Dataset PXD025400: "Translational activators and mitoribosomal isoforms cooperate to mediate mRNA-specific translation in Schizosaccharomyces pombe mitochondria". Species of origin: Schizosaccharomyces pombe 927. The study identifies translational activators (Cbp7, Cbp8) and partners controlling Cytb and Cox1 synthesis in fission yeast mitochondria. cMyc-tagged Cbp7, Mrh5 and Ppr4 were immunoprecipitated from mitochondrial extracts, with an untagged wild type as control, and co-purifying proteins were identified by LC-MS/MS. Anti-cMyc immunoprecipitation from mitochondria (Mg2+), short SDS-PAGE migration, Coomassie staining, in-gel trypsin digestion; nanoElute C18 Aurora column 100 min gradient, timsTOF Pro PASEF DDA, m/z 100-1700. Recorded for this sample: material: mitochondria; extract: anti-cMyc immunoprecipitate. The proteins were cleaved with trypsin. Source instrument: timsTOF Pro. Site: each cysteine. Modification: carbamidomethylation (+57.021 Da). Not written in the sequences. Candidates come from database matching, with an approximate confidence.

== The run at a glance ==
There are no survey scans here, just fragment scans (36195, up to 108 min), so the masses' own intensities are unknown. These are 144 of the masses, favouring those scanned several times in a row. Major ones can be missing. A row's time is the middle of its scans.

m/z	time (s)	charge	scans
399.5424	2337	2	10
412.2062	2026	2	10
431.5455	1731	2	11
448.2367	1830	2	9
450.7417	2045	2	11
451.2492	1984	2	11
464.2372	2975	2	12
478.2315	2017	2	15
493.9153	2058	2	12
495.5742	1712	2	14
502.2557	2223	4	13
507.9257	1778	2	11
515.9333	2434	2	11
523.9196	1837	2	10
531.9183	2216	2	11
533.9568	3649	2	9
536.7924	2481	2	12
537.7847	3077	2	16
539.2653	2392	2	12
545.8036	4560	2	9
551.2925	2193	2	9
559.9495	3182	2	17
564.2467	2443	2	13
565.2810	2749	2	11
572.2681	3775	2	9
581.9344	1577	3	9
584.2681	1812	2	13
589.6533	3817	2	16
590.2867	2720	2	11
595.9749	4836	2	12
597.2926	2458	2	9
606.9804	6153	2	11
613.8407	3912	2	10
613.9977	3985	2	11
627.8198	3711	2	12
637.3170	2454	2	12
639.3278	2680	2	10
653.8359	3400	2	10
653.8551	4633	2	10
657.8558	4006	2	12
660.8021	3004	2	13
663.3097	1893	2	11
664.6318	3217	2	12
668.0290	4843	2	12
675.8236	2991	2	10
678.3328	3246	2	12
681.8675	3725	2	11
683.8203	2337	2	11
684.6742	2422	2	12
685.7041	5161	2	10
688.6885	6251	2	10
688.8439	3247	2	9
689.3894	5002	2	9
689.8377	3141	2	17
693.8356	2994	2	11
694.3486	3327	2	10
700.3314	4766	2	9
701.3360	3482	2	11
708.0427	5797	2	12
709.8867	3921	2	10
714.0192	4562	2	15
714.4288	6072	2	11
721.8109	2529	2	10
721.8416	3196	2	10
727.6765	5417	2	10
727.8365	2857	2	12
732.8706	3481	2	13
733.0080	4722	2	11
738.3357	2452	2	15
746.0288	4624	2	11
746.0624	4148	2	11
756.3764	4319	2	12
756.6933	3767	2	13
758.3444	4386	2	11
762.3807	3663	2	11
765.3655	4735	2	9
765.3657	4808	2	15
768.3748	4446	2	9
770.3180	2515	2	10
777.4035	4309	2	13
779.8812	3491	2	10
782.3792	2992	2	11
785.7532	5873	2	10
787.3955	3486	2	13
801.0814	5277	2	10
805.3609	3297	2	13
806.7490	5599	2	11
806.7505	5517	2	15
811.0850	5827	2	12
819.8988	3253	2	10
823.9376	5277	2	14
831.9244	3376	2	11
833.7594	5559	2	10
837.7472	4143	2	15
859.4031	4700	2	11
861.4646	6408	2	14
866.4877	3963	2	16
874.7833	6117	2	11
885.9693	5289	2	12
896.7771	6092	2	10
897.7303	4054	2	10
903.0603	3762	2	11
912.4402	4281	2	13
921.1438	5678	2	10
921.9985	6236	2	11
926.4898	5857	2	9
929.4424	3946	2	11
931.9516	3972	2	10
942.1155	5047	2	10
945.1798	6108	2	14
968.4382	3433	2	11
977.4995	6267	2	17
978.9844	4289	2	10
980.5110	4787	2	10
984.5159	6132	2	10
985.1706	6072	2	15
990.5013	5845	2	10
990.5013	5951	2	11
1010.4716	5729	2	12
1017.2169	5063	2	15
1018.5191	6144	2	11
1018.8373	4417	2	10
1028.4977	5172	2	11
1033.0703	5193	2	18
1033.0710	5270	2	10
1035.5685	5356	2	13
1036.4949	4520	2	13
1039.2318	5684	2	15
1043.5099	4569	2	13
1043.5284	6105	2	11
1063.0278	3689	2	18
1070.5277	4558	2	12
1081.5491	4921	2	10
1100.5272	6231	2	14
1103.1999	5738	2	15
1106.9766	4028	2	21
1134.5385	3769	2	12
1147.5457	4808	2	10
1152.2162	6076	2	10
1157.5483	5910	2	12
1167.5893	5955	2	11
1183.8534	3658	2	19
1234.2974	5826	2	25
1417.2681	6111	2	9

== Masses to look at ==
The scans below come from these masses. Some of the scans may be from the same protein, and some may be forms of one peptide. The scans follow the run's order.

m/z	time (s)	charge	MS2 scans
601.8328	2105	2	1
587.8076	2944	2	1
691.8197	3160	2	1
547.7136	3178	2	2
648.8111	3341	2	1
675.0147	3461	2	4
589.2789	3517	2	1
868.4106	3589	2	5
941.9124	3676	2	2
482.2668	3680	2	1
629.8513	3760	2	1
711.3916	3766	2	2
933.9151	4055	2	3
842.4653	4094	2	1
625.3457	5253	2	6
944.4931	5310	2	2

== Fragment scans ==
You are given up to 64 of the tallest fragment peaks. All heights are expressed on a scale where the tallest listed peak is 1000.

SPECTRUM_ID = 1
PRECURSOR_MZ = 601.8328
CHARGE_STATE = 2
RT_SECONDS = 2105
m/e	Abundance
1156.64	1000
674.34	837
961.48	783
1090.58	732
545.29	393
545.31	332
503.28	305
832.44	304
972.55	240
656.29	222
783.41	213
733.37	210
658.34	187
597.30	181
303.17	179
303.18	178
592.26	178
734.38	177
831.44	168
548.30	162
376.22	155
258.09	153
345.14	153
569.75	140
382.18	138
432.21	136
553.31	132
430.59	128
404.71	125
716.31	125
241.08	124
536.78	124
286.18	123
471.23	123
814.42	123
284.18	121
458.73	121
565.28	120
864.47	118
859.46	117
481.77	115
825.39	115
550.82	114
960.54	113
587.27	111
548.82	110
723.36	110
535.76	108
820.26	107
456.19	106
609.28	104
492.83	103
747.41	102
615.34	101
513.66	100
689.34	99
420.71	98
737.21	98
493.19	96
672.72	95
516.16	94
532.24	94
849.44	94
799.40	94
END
Ions assigned:
503.28 → y4
733.37 → y6 +TE
832.44 → y7 +V
961.48 → y8 +E
545.29 → y9^2 +K
286.18 → b5^2
814.42 → b7 +EN
536.78 → y9-NH3^2
Interpretation: IKEVTENLEK
Probability correct: 99%

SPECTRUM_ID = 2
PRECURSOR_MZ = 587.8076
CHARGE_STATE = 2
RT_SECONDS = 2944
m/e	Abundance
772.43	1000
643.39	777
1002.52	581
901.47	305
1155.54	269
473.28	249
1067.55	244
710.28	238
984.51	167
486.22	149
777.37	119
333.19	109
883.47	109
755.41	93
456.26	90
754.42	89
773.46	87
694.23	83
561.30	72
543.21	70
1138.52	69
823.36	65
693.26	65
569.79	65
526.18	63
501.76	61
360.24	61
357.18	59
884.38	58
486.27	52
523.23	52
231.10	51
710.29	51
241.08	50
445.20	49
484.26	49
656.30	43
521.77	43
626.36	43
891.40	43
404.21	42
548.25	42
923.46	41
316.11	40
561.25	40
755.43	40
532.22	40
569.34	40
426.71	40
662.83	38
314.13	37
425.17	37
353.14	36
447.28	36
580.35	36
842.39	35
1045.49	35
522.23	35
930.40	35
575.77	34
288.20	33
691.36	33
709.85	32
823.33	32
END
Ions assigned:
288.20 → y2 +LR
473.28 → y4 +NA
643.39 → y6 +GL
772.43 → y7 +E
901.47 → y8 +E
1002.52 → y9 +T
501.76 → y9^2
532.22 → b5
456.26 → y4-NH3
569.34 → y5-NH3
626.36 → y6-NH3
754.42 → y7-H2O
883.47 → y8-H2O
984.51 → y9-H2O
231.10 → int. TE
316.11 → int. EEG
Interpretation: ATTEEGLNALR
Probability correct: 99%

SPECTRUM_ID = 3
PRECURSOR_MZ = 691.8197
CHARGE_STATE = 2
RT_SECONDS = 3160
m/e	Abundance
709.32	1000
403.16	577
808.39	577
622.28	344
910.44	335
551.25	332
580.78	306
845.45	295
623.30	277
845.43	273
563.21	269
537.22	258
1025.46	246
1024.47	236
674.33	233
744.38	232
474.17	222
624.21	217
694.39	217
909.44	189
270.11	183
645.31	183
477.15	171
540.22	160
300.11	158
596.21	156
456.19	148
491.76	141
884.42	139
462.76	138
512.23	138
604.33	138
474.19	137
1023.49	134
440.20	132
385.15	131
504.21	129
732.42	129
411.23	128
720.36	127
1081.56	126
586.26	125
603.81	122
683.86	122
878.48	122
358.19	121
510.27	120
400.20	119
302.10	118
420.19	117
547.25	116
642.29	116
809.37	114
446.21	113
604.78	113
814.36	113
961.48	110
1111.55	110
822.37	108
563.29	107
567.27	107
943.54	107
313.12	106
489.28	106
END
Ions assigned:
551.25 → y5
622.28 → y6 +A
709.32 → y7 +S
808.39 → y8 +V
909.44 → y9 +T
1024.47 → y10 +D
474.19 → b4
674.33 → b6 +TV
744.38 → y8-CH4SO
446.21 → y9-H2O^2
456.19 → b4-H2O
814.36 → b8-H2O
385.15 → int. TWD-H2O
403.16 → int. TWD
504.21 → int. TWDT
1025.46 → y10+i
Interpretation: ATWDTVSAAM[+15.9949]DAK
Probability correct: 99%

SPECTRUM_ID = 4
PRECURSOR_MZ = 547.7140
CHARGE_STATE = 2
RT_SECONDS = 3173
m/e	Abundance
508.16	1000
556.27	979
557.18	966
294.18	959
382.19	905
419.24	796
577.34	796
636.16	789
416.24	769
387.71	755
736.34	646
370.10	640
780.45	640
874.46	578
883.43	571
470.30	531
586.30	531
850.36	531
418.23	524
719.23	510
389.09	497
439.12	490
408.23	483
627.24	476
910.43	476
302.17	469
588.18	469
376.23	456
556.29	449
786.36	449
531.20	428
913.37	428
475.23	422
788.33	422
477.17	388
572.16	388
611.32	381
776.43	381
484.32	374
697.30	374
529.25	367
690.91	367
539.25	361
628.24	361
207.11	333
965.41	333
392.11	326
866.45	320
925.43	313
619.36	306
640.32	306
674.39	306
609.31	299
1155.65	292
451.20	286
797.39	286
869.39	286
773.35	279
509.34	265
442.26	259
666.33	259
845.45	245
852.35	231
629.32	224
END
Ions assigned:
294.18 → y2 +FK
556.27 → y4 +DF
850.36 → y6 +M[+15.9949]M[+15.9949]
392.11 → b3 +EDM[+15.9949]
539.25 → y4-NH3
636.16 → b5-H2O
Interpretation: EDM[+15.9949]M[+15.9949]DFFK
Probability correct: 90%

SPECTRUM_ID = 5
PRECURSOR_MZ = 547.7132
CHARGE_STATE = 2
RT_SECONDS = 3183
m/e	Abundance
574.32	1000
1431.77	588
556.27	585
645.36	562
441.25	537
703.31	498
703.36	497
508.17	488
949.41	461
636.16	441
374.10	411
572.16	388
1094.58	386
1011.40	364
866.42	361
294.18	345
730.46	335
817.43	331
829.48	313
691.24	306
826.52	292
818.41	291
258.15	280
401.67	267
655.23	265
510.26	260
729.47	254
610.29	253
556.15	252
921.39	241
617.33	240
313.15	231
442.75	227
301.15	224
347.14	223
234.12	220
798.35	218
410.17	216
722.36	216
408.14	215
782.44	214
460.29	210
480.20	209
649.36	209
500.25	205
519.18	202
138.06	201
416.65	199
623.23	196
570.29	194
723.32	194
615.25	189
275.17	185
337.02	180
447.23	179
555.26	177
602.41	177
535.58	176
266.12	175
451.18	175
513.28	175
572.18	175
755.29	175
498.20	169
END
Ions assigned:
294.18 → y2 +FK
441.25 → y3 +F
556.27 → y4 +D
703.31 → y5 +M[+15.9949]
374.10 → b3-H2O
636.16 → b5-H2O
Interpretation: EDM[+15.9949]M[+15.9949]DFFK
Probability correct: 99%

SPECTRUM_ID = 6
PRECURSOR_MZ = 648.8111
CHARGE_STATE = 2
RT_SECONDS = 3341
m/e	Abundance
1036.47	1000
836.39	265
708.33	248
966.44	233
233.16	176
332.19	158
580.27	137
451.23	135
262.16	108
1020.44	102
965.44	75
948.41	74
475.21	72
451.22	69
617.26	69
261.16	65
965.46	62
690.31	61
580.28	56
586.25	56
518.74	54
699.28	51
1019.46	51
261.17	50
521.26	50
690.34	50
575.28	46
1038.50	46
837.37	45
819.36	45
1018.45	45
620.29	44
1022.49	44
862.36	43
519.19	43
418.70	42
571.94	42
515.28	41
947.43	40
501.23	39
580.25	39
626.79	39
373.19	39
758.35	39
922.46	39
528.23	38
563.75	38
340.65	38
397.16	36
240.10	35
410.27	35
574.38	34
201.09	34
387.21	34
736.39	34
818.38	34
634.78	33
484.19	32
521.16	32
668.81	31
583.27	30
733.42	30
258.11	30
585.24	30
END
Ions assigned:
451.23 → y3 +FER
580.27 → y4 +E
708.33 → y5 +Q
836.39 → y6 +Q
418.70 → y6^2
965.44 → y7 +E
1036.47 → y8 +A
518.74 → y8^2
575.28 → y9^2 +L
261.16 → b2 +FL
332.19 → b3 +A
690.31 → y5-H2O
818.38 → y6-H2O
819.36 → y6-NH3
947.43 → y7-H2O
948.41 → y7-NH3
1018.45 → y8-H2O
1019.46 → y8-NH3
233.16 → a2
201.09 → int. AE
240.10 → int. EQ-H2O
258.11 → int. EQ
Interpretation: FLAEQQEFER
Probability correct: 99%

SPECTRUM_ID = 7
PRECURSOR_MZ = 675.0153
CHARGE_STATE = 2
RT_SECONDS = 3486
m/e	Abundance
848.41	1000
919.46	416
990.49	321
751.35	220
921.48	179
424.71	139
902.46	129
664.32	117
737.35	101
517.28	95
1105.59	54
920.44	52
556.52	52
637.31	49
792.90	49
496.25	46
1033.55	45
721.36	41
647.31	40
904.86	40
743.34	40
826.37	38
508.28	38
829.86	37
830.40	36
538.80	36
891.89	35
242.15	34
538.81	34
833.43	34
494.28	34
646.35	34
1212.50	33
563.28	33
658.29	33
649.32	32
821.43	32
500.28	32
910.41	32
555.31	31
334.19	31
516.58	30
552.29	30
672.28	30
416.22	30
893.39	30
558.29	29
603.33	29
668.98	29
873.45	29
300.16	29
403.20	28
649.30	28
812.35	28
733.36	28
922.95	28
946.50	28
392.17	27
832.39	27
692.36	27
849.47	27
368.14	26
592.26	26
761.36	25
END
Ions assigned: no assignments
Interpretation: unidentified
Part of the spectrum fits: VTKEYDLAIAAPSTTESAR (3+, m/z 675.01): y5 563.28, y6 664.32, y7 751.35, y8 848.41, y10 990.49

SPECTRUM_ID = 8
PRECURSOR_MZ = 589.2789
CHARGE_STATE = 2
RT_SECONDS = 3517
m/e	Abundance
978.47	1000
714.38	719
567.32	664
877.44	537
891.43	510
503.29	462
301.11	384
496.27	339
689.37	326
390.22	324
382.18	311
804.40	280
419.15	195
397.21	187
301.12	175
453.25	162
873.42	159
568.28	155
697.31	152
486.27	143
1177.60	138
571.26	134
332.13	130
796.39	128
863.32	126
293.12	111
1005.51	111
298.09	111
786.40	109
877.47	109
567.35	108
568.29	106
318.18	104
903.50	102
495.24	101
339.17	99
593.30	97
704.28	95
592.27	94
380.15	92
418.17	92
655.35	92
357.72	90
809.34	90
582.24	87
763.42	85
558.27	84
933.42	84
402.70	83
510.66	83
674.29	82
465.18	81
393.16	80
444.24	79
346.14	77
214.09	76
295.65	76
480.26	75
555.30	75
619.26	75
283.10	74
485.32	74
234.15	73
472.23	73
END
Ions assigned:
234.15 → y2 +SK
397.21 → y3 +Y
496.27 → y4 +V
567.32 → y5 +A
714.38 → y6 +F
877.44 → y7 +Y
1005.51 → y8 +Q
301.11 → b3 +DGQ
283.10 → b3-H2O
382.18 → int. YFA
Interpretation: DGQYFAVYSK
Probability correct: 99%
Further peaks fit a co-eluting peptide: SLSSDWISQR (2+, m/z 589.79): y4 503.29, y5 689.37, y6 804.40, y7 891.43, y8 978.47

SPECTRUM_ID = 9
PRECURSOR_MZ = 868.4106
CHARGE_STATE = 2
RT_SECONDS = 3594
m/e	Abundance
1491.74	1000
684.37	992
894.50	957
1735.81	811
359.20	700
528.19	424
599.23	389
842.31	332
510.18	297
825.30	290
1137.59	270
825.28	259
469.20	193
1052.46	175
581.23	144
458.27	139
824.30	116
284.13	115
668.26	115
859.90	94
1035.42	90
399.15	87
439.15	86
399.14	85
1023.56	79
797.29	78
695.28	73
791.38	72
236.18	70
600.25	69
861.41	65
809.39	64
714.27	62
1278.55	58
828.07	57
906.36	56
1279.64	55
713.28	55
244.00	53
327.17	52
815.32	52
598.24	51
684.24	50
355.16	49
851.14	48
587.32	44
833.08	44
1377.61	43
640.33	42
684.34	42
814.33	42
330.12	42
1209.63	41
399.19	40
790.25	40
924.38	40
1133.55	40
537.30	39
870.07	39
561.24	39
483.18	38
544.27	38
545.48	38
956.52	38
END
Ions assigned:
359.20 → y3 +PSR
458.27 → y4 +V
587.32 → y5 +E
684.37 → y6 +P
894.50 → y8 +PL
1023.56 → y9 +E
1137.59 → y10 +N
1491.74 → y14
528.19 → b5
599.23 → b6 +A
713.28 → b7 +N
842.31 → b8 +E
1052.46 → b10 +PL
1278.55 → b12 +PE
1377.61 → b13 +V
439.15 → b4-H2O
510.18 → b5-H2O
581.23 → b6-H2O
824.30 → b8-H2O
825.30 → b8-NH3
1035.42 → b10-NH3
859.90 → precursor-NH3^2
1735.81 → precursor
284.13 → int. PDA
355.16 → int. PDAA
399.15 → int. DPDA
469.20 → int. PDAAN
Interpretation: EDPDAANEPLPEVPSR
Probability correct: 99%

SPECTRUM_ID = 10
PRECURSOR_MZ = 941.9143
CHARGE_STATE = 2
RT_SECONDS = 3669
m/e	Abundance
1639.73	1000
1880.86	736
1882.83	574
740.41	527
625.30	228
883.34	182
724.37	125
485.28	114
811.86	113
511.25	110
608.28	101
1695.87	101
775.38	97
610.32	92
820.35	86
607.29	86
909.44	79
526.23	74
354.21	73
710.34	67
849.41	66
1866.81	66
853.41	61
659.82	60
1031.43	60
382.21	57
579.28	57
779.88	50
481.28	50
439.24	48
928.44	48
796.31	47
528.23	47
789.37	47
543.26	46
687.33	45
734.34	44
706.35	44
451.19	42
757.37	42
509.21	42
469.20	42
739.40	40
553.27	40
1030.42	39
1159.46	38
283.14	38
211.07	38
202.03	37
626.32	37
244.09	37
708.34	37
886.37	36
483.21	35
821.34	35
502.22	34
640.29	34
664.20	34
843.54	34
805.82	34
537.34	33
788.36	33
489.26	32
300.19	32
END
Ions assigned:
796.31 → y6
883.34 → y7 +S
1030.42 → y8 +F
1159.46 → y9 +E
1639.73 → y15
244.09 → b2 +EN
469.20 → b5 +PGA
526.23 → b6 +G
625.30 → b7 +V
724.37 → b8 +V
853.41 → b9 +E
811.86 → y15-NH3^2
451.19 → b5-H2O
607.29 → b7-H2O
608.28 → b7-NH3
706.35 → b8-H2O
283.14 → int. PGAG
382.21 → int. PGAGV
481.28 → int. PGAGVV
Interpretation: ENPGAGVVEFSTEEDM[+15.9949]R
Probability correct: 99%

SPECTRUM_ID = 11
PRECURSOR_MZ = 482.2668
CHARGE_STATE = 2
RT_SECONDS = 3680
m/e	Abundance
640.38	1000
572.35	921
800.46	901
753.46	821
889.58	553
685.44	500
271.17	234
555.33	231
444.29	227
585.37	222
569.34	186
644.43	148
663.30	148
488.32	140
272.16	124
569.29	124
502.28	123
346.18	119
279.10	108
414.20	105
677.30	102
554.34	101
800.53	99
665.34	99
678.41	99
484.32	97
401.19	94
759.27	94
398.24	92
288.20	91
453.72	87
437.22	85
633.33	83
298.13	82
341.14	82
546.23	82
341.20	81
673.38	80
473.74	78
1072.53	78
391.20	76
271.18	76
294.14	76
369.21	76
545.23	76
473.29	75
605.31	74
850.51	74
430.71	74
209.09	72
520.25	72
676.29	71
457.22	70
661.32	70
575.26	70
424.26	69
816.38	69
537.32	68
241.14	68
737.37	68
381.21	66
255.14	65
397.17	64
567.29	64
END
Ions assigned:
444.29 → y4
572.35 → y5 +Q
685.44 → y6 +I
800.46 → y7 +D
279.10 → b2 +YD
555.33 → y5-NH3
414.20 → int. DIQG
Interpretation: YDIQGVLR
Probability correct: 99%

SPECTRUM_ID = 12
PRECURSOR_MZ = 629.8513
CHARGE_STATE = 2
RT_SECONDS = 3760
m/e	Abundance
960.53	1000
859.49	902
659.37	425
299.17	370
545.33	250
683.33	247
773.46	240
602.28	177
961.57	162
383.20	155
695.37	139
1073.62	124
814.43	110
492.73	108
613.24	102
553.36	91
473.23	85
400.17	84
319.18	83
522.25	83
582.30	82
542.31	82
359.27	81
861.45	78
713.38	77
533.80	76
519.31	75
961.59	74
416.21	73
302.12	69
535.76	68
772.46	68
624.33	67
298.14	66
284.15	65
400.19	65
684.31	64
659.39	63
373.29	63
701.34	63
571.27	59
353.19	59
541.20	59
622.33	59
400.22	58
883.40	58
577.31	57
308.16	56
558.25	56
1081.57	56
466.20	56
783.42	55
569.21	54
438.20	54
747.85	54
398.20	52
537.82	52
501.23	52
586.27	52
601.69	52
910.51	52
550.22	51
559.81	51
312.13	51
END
Ions assigned:
359.27 → y3 +VIK
545.33 → y5 +GE
659.37 → y6 +N
772.46 → y7 +L
859.49 → y8 +S
960.53 → y9 +T
1073.62 → y10 +L
299.17 → b3 +NAL
400.22 → b4 +T
383.20 → b4-NH3
883.40 → b9-NH3
416.21 → int. TSLN
Interpretation: NALTSLNGEVIK
Probability correct: 99%

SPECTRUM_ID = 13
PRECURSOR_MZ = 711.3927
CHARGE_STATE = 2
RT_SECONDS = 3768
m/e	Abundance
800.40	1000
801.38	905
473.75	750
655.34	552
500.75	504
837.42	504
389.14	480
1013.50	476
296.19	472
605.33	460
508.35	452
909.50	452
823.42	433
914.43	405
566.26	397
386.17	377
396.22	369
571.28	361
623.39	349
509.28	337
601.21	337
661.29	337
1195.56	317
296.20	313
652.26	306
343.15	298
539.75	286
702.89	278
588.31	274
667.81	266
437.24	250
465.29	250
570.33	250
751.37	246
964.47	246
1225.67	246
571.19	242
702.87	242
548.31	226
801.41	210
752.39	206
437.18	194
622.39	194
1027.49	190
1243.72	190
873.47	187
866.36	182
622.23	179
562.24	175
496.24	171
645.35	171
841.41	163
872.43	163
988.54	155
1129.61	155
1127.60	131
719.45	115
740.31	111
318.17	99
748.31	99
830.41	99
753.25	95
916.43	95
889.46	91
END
Ions assigned:
588.31 → y5
800.40 → y7 +PD
914.43 → y8 +N
1013.50 → y9 +V
1225.67 → y11 +VI
296.20 → b3 +PVV
508.35 → b5 +IV
622.39 → b6 +N
719.45 → b7 +P
571.28 → y5-NH3
702.89 → precursor-NH3^2
Interpretation: PVVIVNPDENGLR
Probability correct: 90%

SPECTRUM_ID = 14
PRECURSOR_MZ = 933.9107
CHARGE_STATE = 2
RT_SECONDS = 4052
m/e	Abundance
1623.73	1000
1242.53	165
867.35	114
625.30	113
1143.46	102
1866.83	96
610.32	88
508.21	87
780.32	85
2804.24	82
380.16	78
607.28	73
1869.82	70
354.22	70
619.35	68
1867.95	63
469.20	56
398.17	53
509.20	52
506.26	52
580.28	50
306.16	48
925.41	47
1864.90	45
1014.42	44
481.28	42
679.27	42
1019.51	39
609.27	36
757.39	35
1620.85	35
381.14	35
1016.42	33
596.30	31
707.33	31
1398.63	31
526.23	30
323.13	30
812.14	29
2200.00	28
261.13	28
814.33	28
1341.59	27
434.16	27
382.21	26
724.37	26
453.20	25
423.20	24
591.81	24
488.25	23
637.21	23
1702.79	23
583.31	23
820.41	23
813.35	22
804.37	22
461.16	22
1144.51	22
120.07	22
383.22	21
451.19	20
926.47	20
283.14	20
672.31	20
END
Relative to scan 10, this peptide measures about 16.01 Da lighter. Shared peaks include scan 10's b5, b6, b7 and b8. Moved by the same mass: that scan's y6 to 780.32, y7 to 867.35, y8 to 1014.42, y9 to 1143.46, y15 to 1623.73.
Ions assigned:
306.16 → y2 +MR
679.27 → y5 +EED
780.32 → y6 +T
867.35 → y7 +S
1014.42 → y8 +F
1143.46 → y9 +E
1242.53 → y10 +V
1341.59 → y11 +V
1398.63 → y12 +G
1623.73 → y15 +PGA
398.17 → b4
469.20 → b5 +A
526.23 → b6 +G
625.30 → b7 +V
724.37 → b8 +V
323.13 → b3-H2O
380.16 → b4-H2O
381.14 → b4-NH3
451.19 → b5-H2O
508.21 → b6-H2O
509.20 → b6-NH3
607.28 → b7-H2O
707.33 → b8-NH3
925.41 → precursor-NH3^2
1866.83 → precursor
283.14 → int. PGAG
Interpretation: ENPGAGVVEFSTEEDMR
Probability correct: 99%

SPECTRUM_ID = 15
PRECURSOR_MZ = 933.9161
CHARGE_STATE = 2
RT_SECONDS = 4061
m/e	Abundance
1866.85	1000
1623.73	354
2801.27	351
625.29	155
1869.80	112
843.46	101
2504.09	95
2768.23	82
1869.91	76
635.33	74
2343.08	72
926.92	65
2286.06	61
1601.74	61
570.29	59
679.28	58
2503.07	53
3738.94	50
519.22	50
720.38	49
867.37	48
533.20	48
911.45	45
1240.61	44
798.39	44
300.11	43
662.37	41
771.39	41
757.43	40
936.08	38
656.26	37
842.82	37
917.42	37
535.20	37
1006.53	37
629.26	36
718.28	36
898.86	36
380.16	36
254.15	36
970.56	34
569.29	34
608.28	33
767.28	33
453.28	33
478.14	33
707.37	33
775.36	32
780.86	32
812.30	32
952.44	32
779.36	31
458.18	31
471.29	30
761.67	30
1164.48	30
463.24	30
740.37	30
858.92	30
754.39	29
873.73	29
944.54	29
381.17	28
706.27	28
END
The same precursor as scan 14 and at about the same time. Shared peaks include that scan's b7, y5, y7 and y15.
Ions assigned:
679.28 → y5
867.37 → y7 +ST
1623.73 → y15
625.29 → b7
533.20 → y4-NH3
380.16 → b4-H2O
Interpretation: ENPGAGVVEFSTEEDMR
Probability correct: 90%

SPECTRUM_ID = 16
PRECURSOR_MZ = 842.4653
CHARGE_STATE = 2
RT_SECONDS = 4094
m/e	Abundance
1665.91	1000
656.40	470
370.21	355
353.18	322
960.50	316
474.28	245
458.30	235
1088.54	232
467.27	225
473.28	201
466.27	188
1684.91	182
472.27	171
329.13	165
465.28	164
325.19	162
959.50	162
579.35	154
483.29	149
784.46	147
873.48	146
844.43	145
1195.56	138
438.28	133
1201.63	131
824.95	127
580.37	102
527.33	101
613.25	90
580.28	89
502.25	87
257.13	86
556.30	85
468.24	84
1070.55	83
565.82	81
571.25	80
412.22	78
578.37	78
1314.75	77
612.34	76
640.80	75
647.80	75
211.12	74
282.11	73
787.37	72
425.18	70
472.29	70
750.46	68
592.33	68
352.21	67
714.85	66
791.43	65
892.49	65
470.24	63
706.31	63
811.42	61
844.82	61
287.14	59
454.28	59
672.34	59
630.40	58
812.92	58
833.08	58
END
Ions assigned:
458.30 → y4
656.40 → y6 +PT
959.50 → y9 +SSE
1088.54 → y10 +E
1201.63 → y11 +L
370.21 → b3 +QQL
483.29 → b4 +L
353.18 → b3-NH3
465.28 → b4-H2O
579.35 → b5-NH3
Interpretation: QQLLLESSEPTPTIK
Probability correct: 99%

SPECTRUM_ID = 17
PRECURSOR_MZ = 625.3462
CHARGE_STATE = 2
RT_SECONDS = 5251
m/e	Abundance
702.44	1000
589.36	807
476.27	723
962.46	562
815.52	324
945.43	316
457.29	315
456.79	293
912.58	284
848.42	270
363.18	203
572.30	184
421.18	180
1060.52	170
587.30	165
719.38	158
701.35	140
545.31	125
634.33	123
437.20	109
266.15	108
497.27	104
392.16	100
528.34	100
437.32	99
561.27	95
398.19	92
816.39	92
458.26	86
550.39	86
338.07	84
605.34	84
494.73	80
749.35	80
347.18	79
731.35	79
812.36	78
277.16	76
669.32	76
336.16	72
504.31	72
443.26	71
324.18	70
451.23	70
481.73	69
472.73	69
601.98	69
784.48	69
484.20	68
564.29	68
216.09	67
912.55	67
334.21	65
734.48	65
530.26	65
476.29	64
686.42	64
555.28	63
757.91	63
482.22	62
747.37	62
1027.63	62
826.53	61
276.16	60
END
Ions assigned: no assignments
Interpretation: no reliable match

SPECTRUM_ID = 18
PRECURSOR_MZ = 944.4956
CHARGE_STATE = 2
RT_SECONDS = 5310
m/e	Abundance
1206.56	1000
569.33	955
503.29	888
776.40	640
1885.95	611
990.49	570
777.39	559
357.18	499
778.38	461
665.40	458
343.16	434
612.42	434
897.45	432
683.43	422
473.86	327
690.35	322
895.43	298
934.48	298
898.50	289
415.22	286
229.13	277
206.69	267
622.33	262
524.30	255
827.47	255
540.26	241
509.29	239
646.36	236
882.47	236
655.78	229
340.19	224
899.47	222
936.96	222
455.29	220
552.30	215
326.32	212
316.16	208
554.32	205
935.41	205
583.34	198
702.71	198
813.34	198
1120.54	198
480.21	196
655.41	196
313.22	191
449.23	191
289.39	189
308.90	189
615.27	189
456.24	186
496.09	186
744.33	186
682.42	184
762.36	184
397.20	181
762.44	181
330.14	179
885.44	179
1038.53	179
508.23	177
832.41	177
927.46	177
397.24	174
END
Ions assigned:
503.29 → y4
776.40 → y6 +SW
990.49 → y8 +DV
1206.56 → y10 +SE
455.29 → b4
569.33 → b5 +N
682.42 → b6 +L
898.50 → b8 +SE
552.30 → b5-NH3
665.40 → b6-NH3
343.16 → int. VEN
357.18 → int. ENL
Interpretation: LIVENLSEDVSWQDLK
Probability correct: 90%

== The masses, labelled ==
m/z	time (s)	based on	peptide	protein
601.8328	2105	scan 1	IKEVTENLEK	SPAC4H3.01
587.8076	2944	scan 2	ATTEEGLNALR	SPAC4H3.01
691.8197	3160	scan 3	ATWDTVSAAM[+15.9949]DAK	SPAC4H3.01
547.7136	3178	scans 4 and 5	EDM[+15.9949]M[+15.9949]DFFK	srp2
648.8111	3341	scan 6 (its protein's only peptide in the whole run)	FLAEQQEFER	SPBC36.11 (rests on one peptide)
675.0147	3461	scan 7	unknown	-
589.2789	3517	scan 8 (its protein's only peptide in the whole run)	DGQYFAVYSK	SPCC777.11 (rests on one peptide)
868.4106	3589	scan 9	EDPDAANEPLPEVPSR	srp2
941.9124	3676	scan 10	ENPGAGVVEFSTEEDM[+15.9949]R	srp2
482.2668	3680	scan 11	YDIQGVLR	SPAC4H3.01
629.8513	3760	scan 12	NALTSLNGEVIK	srp2
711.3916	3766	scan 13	PVVIVNPDENGLR	-
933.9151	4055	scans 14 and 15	ENPGAGVVEFSTEEDMR	srp2
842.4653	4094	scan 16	QQLLLESSEPTPTIK	SPAC4H3.01
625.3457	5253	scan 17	unknown	-
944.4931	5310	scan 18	LIVENLSEDVSWQDLK	srp2

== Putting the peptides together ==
- Scans 1, 2, 3, 11 and 16: 5 peptides of Uncharacterized J domain-containing protein C4H3.01 (SPAC4H3.01, Q10209). These scans cover residues 130-144, 177-186, 195-205, 263-275 and 318-325 of its 392 residues.
- Scans 4, 5, 9, 10, 12, 14, 15 and 18: 5 peptides of Pre-mRNA-splicing factor srp2 (srp2, P78814). These scans cover residues 18-25, 100-115, 132-160 and 168-183 of its 365 residues.